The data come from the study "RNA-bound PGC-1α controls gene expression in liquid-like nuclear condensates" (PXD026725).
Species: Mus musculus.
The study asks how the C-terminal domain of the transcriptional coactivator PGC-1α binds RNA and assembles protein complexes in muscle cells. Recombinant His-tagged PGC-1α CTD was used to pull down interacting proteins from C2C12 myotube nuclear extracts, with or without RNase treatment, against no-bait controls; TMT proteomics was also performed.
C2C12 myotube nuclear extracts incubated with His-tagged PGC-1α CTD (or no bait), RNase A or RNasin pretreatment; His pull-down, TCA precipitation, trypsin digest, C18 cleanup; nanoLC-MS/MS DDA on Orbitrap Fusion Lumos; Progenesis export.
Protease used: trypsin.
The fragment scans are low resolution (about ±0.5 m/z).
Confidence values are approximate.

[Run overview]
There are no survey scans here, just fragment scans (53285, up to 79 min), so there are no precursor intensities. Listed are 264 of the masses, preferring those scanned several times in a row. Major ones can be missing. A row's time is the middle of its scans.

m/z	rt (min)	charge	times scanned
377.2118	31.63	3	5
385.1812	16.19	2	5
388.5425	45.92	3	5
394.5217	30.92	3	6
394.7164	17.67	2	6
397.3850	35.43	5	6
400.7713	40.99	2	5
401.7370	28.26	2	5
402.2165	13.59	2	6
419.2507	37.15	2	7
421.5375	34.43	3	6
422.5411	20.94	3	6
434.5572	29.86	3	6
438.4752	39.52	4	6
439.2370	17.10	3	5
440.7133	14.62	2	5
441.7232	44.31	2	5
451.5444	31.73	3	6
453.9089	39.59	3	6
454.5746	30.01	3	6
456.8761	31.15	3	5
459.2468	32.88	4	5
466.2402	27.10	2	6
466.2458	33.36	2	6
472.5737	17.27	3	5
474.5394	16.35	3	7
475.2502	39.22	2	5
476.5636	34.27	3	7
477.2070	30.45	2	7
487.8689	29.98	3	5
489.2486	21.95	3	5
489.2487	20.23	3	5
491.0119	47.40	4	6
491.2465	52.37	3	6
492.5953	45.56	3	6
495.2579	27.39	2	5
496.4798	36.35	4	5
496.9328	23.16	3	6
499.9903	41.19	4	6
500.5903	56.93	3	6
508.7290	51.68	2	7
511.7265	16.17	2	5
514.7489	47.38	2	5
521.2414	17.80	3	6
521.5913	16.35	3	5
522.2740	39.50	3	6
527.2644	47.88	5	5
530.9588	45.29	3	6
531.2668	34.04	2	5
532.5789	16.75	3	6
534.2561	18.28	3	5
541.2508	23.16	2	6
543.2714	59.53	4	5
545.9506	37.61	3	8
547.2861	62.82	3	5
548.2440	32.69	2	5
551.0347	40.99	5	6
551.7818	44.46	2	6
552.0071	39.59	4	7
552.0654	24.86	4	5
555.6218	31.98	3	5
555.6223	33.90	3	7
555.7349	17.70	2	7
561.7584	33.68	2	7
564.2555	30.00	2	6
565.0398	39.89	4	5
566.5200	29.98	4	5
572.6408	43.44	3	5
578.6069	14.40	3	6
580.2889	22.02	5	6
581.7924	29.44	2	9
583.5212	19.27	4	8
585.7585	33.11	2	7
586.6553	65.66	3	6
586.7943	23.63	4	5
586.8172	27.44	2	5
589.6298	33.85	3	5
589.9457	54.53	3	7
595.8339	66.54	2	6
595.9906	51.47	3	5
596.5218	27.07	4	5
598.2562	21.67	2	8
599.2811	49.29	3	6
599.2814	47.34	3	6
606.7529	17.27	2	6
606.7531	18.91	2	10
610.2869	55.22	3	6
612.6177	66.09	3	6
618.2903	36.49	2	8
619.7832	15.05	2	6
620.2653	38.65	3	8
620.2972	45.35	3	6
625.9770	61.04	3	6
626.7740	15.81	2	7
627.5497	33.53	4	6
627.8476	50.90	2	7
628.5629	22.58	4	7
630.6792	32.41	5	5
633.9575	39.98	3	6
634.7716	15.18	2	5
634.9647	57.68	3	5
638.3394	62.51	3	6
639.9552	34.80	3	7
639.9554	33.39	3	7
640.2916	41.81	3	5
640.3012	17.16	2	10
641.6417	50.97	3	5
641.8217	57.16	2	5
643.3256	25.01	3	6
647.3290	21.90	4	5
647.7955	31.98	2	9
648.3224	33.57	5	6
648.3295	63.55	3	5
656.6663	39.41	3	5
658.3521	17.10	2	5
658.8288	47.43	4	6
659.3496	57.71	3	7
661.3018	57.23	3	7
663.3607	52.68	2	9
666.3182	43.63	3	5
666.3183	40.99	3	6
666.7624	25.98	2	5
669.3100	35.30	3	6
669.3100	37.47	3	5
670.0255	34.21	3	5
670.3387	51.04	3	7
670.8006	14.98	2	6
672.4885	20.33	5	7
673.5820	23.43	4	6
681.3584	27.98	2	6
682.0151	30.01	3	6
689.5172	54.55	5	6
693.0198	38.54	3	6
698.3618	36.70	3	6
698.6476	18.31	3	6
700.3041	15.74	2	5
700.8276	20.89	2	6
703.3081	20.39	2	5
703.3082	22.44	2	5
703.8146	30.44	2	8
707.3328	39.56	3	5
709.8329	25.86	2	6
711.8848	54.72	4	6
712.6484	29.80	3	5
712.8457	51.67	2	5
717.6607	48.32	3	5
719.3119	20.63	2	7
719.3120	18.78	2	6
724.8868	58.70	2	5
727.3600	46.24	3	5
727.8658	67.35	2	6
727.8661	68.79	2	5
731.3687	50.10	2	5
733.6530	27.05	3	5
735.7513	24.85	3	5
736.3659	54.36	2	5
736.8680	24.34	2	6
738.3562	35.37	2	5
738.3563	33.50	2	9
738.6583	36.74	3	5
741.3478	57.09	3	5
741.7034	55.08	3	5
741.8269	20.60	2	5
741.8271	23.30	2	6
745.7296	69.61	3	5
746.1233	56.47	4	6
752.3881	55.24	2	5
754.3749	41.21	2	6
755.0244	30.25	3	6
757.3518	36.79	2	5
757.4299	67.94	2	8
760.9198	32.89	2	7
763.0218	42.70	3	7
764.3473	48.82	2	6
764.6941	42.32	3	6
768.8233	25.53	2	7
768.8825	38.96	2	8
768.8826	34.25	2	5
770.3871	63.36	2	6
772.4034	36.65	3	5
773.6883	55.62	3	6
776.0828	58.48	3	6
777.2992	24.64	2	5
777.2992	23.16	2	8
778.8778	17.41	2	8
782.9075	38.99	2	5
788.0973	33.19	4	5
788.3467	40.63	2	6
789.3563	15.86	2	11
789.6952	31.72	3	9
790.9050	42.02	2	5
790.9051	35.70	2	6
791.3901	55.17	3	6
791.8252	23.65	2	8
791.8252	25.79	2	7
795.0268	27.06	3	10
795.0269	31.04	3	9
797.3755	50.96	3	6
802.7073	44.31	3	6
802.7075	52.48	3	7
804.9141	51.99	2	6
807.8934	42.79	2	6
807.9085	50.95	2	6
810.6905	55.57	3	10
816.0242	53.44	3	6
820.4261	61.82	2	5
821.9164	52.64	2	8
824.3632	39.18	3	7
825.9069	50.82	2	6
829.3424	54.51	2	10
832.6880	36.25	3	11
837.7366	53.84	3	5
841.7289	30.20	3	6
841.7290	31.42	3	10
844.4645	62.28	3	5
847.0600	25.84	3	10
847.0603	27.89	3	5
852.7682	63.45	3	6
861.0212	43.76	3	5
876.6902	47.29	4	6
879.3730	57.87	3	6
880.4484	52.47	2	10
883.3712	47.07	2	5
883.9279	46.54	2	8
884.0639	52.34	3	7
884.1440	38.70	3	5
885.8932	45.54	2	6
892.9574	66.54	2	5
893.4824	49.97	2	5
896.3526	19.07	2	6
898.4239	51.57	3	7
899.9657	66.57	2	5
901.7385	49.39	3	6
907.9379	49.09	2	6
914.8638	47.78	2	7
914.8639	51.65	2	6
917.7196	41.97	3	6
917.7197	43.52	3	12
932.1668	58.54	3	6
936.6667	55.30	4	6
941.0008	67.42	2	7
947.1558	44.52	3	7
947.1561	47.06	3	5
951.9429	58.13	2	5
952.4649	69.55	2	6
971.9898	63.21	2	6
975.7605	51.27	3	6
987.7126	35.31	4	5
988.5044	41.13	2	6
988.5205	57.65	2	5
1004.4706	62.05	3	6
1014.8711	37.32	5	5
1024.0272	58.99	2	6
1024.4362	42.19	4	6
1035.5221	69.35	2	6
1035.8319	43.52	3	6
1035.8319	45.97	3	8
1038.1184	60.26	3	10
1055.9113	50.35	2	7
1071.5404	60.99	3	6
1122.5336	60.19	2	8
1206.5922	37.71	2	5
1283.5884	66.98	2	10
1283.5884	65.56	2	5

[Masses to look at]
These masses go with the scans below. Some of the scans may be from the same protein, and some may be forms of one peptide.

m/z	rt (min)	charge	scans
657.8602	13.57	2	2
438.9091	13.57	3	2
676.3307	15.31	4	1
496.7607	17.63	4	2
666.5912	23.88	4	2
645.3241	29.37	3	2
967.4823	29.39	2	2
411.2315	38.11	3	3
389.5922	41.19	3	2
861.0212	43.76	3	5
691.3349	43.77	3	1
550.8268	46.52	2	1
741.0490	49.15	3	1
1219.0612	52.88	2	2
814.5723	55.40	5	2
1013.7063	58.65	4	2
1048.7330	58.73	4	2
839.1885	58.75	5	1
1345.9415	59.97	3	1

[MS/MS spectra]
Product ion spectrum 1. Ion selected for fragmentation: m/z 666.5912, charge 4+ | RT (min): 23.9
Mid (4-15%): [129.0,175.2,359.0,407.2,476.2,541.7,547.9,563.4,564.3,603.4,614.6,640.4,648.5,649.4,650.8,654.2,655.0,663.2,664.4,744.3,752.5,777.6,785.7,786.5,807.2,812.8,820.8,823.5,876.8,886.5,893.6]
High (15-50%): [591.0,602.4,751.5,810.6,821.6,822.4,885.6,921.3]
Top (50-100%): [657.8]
Best candidate: KPSGGSSKGTSRPGTPSAEAASTSSTLR via the M+1 peak
Match confidence: 0.90
Ions assigned: b19++ at 885.6 | y8 at 822.4 | y7 at 751.5 | y12++ or b19+++ at 591.0 | b20++ at 921.3 | y6 at 664.4 | y5 at 563.4 | y7 isotope at 752.5 | b17++ at 785.7 | b18++ at 820.8 | b13++ or b20+++ at 614.6 | y8 isotope at 823.5 | y9 at 893.6 | y1 at 175.2 | y4 at 476.2 | y5 isotope at 564.3

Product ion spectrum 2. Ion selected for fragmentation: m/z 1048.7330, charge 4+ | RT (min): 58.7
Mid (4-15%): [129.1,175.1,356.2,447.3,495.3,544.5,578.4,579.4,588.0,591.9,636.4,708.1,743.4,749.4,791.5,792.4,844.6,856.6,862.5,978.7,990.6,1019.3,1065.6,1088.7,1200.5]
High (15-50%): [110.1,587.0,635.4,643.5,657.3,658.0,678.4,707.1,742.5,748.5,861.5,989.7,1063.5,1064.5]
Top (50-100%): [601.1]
Best candidate: C(pyrocam)GSGPVHISGQHLVAVEEDAESEDEDEEDVKLLGMSGKR
Match confidence: 0.35
Lower-ranked matches: other (0.65)
Ions assigned: b12++ at 601.1 | Imm-H at 110.1 | b11 at 1063.5 | y6 at 635.4 | y8 at 861.5 | b15++ at 742.5 | b14++ at 707.1 | b13++ at 657.3 | y7 at 748.5 | b11 isotope at 1064.5 | y9 at 989.7 | b7 at 678.4 | y8 isotope at 862.5 | y6 isotope at 636.4 | y10 at 1088.7 | b8 at 791.5 | y5 at 578.4 | y1 at 175.1 | y9 isotope at 990.6 | y7 isotope at 749.4 | y4 at 447.3 | y18++ at 1019.3 | b19++ at 978.7 | b17++ at 856.6 | y9++ at 495.3 | b12 at 1200.5

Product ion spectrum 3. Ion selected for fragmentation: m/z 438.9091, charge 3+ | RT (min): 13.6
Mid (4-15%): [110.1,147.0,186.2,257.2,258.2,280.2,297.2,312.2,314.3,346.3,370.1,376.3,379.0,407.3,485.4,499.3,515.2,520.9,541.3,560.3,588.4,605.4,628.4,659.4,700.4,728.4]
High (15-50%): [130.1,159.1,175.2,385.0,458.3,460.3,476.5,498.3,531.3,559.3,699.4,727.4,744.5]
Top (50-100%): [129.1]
Best candidate: SVRDTPAKNAQK
Match confidence: 0.99
Ions assigned: y1-H2O at 129.1 | b5 at 559.3 | b7 at 727.4 | b9-H2O++ at 476.5 | a2 at 159.1 | b4 at 458.3 | a5 at 531.3 | y4 at 460.3 | y1 at 147.0 | b5 isotope at 560.3 | y2-NH3 at 258.2 | y6 at 659.4 | b9++ at 485.4 | y2-H2O at 257.2 | b7 isotope at 728.4 | b10++ at 520.9 | y5 at 588.4 | y7++ at 379.0 | y3 at 346.3 | b5-H2O at 541.3

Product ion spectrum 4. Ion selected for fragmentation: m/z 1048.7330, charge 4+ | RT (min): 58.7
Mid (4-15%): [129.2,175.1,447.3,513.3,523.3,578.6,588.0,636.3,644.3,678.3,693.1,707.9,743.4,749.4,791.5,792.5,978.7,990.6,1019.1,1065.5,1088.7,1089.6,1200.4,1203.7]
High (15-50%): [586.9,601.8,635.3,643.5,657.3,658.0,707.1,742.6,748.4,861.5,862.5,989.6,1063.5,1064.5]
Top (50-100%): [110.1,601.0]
Best candidate: C(pyrocam)GSGPVHISGQHLVAVEEDAESEDEDEEDVKLLGMSGKR
Match confidence: 0.35
Lower-ranked matches: other (0.65)
Ions assigned: b12++ at 601.0 | Imm-H at 110.1 | b11 at 1063.5 | b15++ at 742.6 | y6 at 635.3 | b14++ at 707.1 | y8 at 861.5 | y7 at 748.4 | b11 isotope at 1064.5 | b13++ at 657.3 | y9 at 989.6 | y8 isotope at 862.5 | y6 isotope at 636.3 | b7 at 678.3 | b8 or b23+++ at 791.5 | y1 at 175.1 | y7 isotope at 749.4 | y10 at 1088.7 | b6-H2O or b11-H2O++ at 523.3 | y18++ at 1019.1 | y9 isotope at 990.6 | y4 at 447.3 | y11 at 1203.7 | b12 at 1200.4 | a6 at 513.3 | b19++ at 978.7

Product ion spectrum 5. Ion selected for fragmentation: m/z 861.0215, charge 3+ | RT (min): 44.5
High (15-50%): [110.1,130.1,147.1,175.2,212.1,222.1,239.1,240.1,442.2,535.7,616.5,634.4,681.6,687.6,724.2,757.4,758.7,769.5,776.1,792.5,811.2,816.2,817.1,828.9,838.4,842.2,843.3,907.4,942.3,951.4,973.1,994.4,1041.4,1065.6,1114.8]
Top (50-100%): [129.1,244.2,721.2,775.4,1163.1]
Best candidate: IHDLEDDLEM(ox)SSDASDASGEEGSR
Match confidence: 0.90
Ions assigned: y2-H2O at 244.2 | y7 at 721.2 | y10 at 994.4 | b7 at 838.4 | b4++ at 240.1 | y11 at 1065.6 | y8 at 792.5 | y9 at 907.4 | y6 at 634.4 | y1 at 175.2 | y16++ at 816.2 | b8 at 951.4 | Imm-H at 110.1 | b15-H2O++ at 828.9 | b13++ at 758.7

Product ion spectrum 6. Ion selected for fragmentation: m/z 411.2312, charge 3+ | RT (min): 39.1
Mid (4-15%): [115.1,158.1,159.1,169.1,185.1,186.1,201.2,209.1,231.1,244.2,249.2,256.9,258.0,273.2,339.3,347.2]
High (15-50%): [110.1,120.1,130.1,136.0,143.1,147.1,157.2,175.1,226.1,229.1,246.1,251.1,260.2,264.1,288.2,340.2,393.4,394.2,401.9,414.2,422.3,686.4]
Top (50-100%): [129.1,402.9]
Best candidate: none found

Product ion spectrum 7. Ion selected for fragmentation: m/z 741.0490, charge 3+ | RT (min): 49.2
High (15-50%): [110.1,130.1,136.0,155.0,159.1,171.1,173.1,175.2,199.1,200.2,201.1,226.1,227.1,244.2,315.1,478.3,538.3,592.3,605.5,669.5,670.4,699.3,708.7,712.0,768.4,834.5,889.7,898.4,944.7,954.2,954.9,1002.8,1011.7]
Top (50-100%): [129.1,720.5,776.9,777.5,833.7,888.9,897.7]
Best candidate: AENLQLLTENELHRQQER
Match confidence: 0.90
Ions assigned: y13++ at 833.7 | y14++ at 897.7 | y11++ at 720.5 | y12++ at 776.9 | b2 at 201.1 | b3 at 315.1 | y1 at 175.2 | a2 at 173.1 | y5-NH3 at 699.3 | y15++ at 954.2 | Imm-H at 110.1 | y9++ at 605.5 | b5-H2O at 538.3 | b6 at 669.5

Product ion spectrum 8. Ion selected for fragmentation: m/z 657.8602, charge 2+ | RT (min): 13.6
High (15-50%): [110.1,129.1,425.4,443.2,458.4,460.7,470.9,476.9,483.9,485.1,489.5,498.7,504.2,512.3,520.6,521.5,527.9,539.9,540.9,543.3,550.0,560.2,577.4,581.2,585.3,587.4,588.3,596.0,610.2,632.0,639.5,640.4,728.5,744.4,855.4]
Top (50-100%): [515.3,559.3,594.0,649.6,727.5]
The same neutral mass as scan 3, at another charge and at about the same time. Shared peaks include scan 3's b5, b7 and y5.
Best candidate: SVRDTPAKNAQK
Match confidence: 0.99
Ions assigned: b5 at 559.3 | b7 at 727.5 | y1-H2O at 129.1 | b8 at 855.4 | y5 at 588.3 | b7 isotope at 728.5 | y4-NH3 at 443.2

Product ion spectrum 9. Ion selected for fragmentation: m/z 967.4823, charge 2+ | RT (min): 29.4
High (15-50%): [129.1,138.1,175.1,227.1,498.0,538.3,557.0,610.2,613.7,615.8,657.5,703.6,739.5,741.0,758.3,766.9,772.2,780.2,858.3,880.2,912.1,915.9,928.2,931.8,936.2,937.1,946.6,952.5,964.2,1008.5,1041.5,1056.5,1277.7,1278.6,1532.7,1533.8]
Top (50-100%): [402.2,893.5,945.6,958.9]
Best candidate: GTSRPGTPSAEAASTSSTLR
Match confidence: 0.90
Ions assigned: precursor-H2O++ at 958.9 | b4 at 402.2 | y9 at 893.5 | y1 at 175.1 | y13 at 1277.7 | y16 at 1532.7 | b6-H2O or y11-H2O++ at 538.3 | b11 at 1041.5 | y13 isotope at 1278.6 | b12++ at 557.0 | y16 isotope at 1533.8 | b7 at 657.5 | y16++ at 766.9

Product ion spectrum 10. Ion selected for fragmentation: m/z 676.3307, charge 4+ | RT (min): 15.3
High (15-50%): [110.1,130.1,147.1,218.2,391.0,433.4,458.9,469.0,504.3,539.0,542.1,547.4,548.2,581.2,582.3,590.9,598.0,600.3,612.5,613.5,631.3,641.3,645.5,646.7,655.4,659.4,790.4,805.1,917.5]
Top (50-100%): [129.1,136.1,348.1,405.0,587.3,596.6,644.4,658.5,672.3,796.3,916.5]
Best candidate: unknown

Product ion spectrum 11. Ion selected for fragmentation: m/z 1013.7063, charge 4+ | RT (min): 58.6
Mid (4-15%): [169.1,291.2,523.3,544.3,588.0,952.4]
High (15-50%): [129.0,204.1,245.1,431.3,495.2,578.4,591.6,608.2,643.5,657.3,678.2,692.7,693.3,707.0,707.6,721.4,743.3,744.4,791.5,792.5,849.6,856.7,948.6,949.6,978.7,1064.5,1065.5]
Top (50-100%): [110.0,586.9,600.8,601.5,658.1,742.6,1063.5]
Best candidate: C(pyrocam)GSGPVHISGQHLVAVEEDAESEDEDEEDVKLLGM(ox)SGK
Match confidence: 0.35
Lower-ranked matches: other (0.65)
Ions assigned: b12++ at 600.8 | Imm-H at 110.0 | y10 or b11 at 1063.5 | b15++ at 742.6 | b13++ at 657.3 | b14++ at 707.0 | y5 at 495.2 | y6 at 608.2 | b7 at 678.2 | y1-H2O at 129.0 | b19++ at 978.7 | b17++ at 856.7 | b8 or b23+++ at 791.5 | y8 at 849.6 | y7 at 721.4 | y2 at 204.1 | y9 at 948.6 | y3 at 291.2 | b6-H2O or b11-H2O++ at 523.3

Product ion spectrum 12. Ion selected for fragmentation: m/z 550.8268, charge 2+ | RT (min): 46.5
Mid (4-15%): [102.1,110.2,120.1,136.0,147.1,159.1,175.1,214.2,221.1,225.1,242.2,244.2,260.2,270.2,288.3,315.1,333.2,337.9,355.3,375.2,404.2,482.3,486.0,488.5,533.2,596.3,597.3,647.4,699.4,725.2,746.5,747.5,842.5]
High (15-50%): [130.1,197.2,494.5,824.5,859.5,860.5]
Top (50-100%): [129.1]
Best candidate: LKLVNEAWK
Match confidence: 0.99
Ions assigned: y1-H2O at 129.1 | y7 at 859.5 | y8++ at 494.5 | y6 at 746.5 | y1 at 147.1 | y2 at 333.2 | b2 at 242.2 | y5 at 647.4 | b3 at 355.3 | Imm-W at 159.1 | y2-H2O or y5-H2O++ at 315.1 | y4 at 533.2 | b2-NH3 at 225.1 | y6 isotope at 747.5 | a2 at 214.2 | y7-NH3 at 842.5 | y3 at 404.2

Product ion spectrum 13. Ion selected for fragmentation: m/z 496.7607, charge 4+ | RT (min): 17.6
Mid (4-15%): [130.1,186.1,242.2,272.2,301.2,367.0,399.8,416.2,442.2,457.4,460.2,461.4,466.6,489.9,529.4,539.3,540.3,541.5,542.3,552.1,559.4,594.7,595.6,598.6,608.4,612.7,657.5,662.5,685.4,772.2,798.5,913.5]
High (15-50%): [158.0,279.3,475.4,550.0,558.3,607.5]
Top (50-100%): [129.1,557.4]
Best candidate: NAQKSNQN(deam)GKDLKPSTPR
Match confidence: 0.95
Ions assigned: y5 at 557.4 | y5 isotope at 558.3 | y5++ at 279.3 | y11++ at 607.5 | a2 or y1-NH3 at 158.0 | y10++ at 550.0 | y4 at 460.2 | y16-H2O+++ or y16-NH3+++ at 594.7 | y6 at 685.4 | y14++ at 772.2 | b5 at 529.4 | y12-H2O++ at 662.5 | y7 at 798.5 | y5-NH3 at 540.3 | b2 at 186.1 | y8++ at 457.4 | y2 at 272.2 | y5-H2O at 539.3 | y8 at 913.5

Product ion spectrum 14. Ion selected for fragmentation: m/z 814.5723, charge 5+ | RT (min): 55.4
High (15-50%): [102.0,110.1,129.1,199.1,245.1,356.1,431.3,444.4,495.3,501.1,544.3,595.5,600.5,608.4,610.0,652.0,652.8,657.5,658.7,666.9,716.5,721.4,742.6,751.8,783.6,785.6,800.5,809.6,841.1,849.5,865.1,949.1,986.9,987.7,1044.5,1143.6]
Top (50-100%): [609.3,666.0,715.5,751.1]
Best candidate: C(cam)GSGPVHISGQHLVAVEEDAESEDEDEEDVKLLGM(ox)SGK
Match confidence: 0.90
Ions assigned: b15++ at 751.1 | b13++ at 666.0 | b14++ at 715.5 | b12++ at 609.3 | b17++ at 865.1 | y17++ at 949.1 | y1-H2O at 129.1 | y5 at 495.3 | b16++ at 800.5 | Imm-H at 110.1 | b19+++ at 658.7 | y15++ at 841.1 | y7 at 721.4 | y6 at 608.4 | b19++ at 986.9 | y14++ at 783.6 | y8 at 849.5 | a5 at 431.3

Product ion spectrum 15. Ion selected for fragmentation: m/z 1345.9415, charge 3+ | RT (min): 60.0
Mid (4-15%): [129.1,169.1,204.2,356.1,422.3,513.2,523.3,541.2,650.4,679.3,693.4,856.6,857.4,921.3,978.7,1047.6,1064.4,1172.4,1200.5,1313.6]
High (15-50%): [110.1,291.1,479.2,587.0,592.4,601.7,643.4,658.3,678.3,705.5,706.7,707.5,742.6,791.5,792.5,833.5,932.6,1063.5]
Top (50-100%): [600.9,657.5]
Best candidate: C(pyrocam)GSGPVHISGQHLVAVEEDAESEDEDEEDVKLLGMSGK
Match confidence: 0.65
Lower-ranked matches: other (0.35)
Ions assigned: b12++ at 600.9 | b13++ at 657.5 | b15++ at 742.6 | Imm-H at 110.1 | b7 at 678.3 | b11 at 1063.5 | y5 at 479.2 | b14++ at 706.7 | y6 at 592.4 | b8 or b23+++ at 791.5 | y7 at 705.5 | y9 at 932.6 | y3 at 291.1 | y8 at 833.5 | b11 isotope at 1064.4 | a6 at 513.2 | b12 at 1200.5 | b19++ at 978.7 | b17++ at 856.6 | b7 isotope at 679.3 | y1-H2O at 129.1 | y10 at 1047.6 | b13 at 1313.6 | b6-H2O at 523.3 | y2 at 204.2 | b18++ at 921.3 | b6 at 541.2 | y4 at 422.3 | a7 at 650.4

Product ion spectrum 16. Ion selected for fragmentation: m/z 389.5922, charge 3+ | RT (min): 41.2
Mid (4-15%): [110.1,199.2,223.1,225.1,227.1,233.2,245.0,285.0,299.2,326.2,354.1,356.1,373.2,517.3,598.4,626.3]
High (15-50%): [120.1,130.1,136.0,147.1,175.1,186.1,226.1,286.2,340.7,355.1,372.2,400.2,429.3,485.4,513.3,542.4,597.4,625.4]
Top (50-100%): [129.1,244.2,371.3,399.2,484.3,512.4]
Best candidate: RELILLGKPK
Match confidence: 0.99
Ions assigned: a1 or y1-H2O at 129.1 | y2 at 244.2 | b4 at 512.4 | b3 at 399.2 | a3 at 371.3 | b2 at 286.2 | y4 at 429.3 | y5 at 542.4 | y2-H2O at 226.1 | y1 at 147.1 | b5 at 625.4 | b3 isotope at 400.2 | b4 isotope at 513.3 | b5 isotope at 626.3

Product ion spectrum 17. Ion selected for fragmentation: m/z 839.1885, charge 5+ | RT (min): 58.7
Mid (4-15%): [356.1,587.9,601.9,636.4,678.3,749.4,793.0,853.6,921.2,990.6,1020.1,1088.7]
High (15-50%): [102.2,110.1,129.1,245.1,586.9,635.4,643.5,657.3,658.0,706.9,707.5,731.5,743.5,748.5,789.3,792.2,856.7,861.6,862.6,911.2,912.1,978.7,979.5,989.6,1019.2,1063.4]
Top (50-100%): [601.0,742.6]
Best candidate: C(pyrocam)GSGPVHISGQHLVAVEEDAESEDEDEEDVKLLGMSGKR
Match confidence: 0.65
Lower-ranked matches: other (0.35)
Ions assigned: b15++ at 742.6 | b12++ at 601.0 | y6 at 635.4 | y8 at 861.6 | b19++ at 978.7 | b14++ at 706.9 | b16++ at 792.2 | y7 at 748.5 | b13++ at 657.3 | y16++ or b26+++ at 911.2 | b17++ at 856.7 | y9 at 989.6 | Imm-H at 110.1 | b11 at 1063.4 | y18++ at 1019.2 | y8 isotope at 862.6 | y6 isotope at 636.4 | y10 at 1088.7 | b18++ at 921.2 | y15++ at 853.6 | y7 isotope at 749.4 | b7 at 678.3 | y9 isotope at 990.6

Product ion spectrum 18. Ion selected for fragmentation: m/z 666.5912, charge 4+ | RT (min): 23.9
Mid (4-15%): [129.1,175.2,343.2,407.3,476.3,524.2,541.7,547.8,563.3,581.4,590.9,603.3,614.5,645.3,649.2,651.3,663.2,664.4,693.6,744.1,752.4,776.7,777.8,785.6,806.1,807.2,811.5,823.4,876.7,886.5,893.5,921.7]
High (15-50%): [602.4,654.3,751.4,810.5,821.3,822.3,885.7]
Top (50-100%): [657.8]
Best candidate: KPSGGSSKGTSRPGTPSAEAASTSSTLR via the M+1 peak
Match confidence: 0.90
Ions assigned: y8 at 822.3 | b19++ at 885.7 | y7 at 751.4 | b18++ at 821.3 | y12++ or b19+++ at 590.9 | y6 at 664.4 | y5 at 563.3 | b17++ at 785.6 | y7 isotope at 752.4 | y8 isotope at 823.4 | y9 at 893.5 | y1 at 175.2 | y4 at 476.3 | b15++ at 693.6

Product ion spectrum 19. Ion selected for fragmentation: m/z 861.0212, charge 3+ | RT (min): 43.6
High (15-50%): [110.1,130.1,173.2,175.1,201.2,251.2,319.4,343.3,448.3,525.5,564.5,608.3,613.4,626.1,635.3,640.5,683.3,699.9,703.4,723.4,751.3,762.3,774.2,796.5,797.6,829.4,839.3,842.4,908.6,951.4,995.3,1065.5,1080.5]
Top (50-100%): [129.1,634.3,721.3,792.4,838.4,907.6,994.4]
The same precursor as scan 5. Shared peaks include scan 5's b8, y1, y6, y7, y8, y9, y10 and y11.
Best candidate: IHDLEDDLEM(ox)SSDASDASGEEGSR
Match confidence: 0.99
Ions assigned: y8 at 792.4 | b7 at 838.4 | y7 at 721.3 | y6 at 634.3 | y10 at 994.4 | y9 at 907.6 | b8 at 951.4 | y3 at 319.4 | b9 at 1080.5 | b2 at 251.2 | Imm-H at 110.1 | y11 at 1065.5 | b6 at 723.4 | y4 at 448.3 | y1 at 175.1 | y6 isotope at 635.3 | y15++ at 751.3 | b5 at 608.3 | y10 isotope at 995.3 | b7 isotope at 839.3

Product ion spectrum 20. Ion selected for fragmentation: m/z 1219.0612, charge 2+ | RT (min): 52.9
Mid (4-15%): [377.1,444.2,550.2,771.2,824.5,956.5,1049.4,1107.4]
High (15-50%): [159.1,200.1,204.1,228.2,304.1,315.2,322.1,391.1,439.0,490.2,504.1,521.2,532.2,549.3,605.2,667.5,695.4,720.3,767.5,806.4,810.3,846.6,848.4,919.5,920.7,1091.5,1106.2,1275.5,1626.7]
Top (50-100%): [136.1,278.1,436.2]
Best candidate: SAYNIYVSESFQEAKDDSAQGK
Match confidence: 0.99
Ions assigned: Imm-Y at 136.1 | b4 at 436.2 | y8 at 848.4 | b5 at 549.3 | b3 at 322.1 | y7 at 720.3 | y2 at 204.1 | a5 at 521.2 | y5 at 490.2 | y9 at 919.5 | y3-NH3 at 315.2 | b5-NH3 at 532.2 | y6 at 605.2 | b6-NH3 at 695.4 | b2 at 159.1 | y15 at 1626.7 | b3-H2O at 304.1

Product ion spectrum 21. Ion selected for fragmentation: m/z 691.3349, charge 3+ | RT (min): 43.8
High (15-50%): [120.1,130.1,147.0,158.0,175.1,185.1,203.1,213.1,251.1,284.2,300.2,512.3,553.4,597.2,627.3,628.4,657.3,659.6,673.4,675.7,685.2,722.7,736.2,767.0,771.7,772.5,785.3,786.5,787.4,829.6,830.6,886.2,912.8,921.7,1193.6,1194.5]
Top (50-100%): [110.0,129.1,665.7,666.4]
Best candidate: ETALDVLHSESSDRGGPSSK
Match confidence: 0.90
Ions assigned: y1-H2O at 129.1 | y13++ at 665.7 | Imm-H at 110.0 | y16++ at 829.6 | y14++ at 722.7 | y17++ at 886.2 | y18++ at 921.7 | y12 at 1193.6 | b5-H2O at 512.3 | b3-H2O at 284.2 | b2-H2O at 213.1 | y8-H2O at 785.3 | a2 at 203.1 | y12 isotope at 1194.5 | y1 at 147.0 | y12++ at 597.2 | y16+++ at 553.4

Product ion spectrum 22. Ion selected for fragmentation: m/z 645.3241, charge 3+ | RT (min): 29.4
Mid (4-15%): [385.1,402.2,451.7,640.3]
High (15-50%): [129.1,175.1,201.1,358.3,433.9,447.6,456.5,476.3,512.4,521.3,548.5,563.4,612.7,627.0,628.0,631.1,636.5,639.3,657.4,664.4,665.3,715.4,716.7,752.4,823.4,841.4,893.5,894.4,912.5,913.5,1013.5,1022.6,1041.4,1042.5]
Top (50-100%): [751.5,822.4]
The same neutral mass as scan 9, in a different charge state and at about the same time. Recurring here: scan 9's b4, b7, b11, y1 and y9.
Best candidate: GTSRPGTPSAEAASTSSTLR
Match confidence: 0.99
Ions assigned: y7 at 751.5 | y8 at 822.4 | y5 at 563.4 | b7 at 657.4 | y6 at 664.4 | y9 at 893.5 | y8 isotope at 823.4 | y7 isotope at 752.4 | b11++ at 521.3 | b11 at 1041.4 | b10 at 912.5 | b9 at 841.4 | y1 at 175.1 | y9 isotope at 894.4 | y4 at 476.3 | y10 at 1022.6 | b11 isotope at 1042.5 | y6 isotope at 665.3 | b10 isotope at 913.5 | b4-NH3 at 385.1 | b4 at 402.2

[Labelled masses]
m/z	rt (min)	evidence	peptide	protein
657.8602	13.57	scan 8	SVRDTPAKNAQK	Npm1
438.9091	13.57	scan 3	SVRDTPAKNAQK	Npm1
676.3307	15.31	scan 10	no label	-
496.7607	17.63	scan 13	NAQKSNQN(deam)GKDLKPSTPR	Npm1
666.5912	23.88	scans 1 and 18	KPSGGSSKGTSRPGTPSAEAASTSSTLR via the M+1 peak	Gtf2f1
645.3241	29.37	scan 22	GTSRPGTPSAEAASTSSTLR	Gtf2f1
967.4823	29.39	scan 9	GTSRPGTPSAEAASTSSTLR	Gtf2f1
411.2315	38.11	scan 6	no label	-
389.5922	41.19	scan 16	RELILLGKPK	Tfam
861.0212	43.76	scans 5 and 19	IHDLEDDLEM(ox)SSDASDASGEEGSR	Gtf2f1
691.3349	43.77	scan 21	ETALDVLHSESSDRGGPSSK	Nf2
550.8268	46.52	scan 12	LKLVNEAWK	Tfam
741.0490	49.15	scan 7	AENLQLLTENELHRQQER	Hexim1
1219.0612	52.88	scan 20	SAYNIYVSESFQEAKDDSAQGK	Tfam
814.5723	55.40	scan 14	C(cam)GSGPVHISGQHLVAVEEDAESEDEDEEDVKLLGM(ox)SGK	Npm1
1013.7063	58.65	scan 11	C(pyrocam)GSGPVHISGQHLVAVEEDAESEDEDEEDVKLLGM(ox)SGK (only a guess)	Npm1, if the peptide is right
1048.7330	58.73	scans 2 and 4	C(pyrocam)GSGPVHISGQHLVAVEEDAESEDEDEEDVKLLGMSGKR (only a guess)	Npm1, if the peptide is right
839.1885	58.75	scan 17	C(pyrocam)GSGPVHISGQHLVAVEEDAESEDEDEEDVKLLGMSGKR (uncertain)	Npm1, if the peptide is right
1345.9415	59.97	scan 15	C(pyrocam)GSGPVHISGQHLVAVEEDAESEDEDEEDVKLLGMSGK (uncertain)	Npm1, if the peptide is right

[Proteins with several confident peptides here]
- Scans 1, 5, 9, 18, 19 and 22: 3 peptides of General transcription factor IIF subunit 1 (Gtf2f1, Q3THK3). These scans cover residues 207-230 and 375-402 of its 508 residues.
- Scans 3, 8, 13 and 14: 3 peptides of Nucleophosmin (Npm1, Q61937). These scans cover residues 104-141 and 194-219 of its 292 residues. Scans 2, 4, 11, 15 and 17 may belong here too.
- Scans 12, 16 and 20: 3 peptides of Transcription factor A, mitochondrial (Tfam, P40630). These scans cover residues 146-155 and 159-189 of its 243 residues.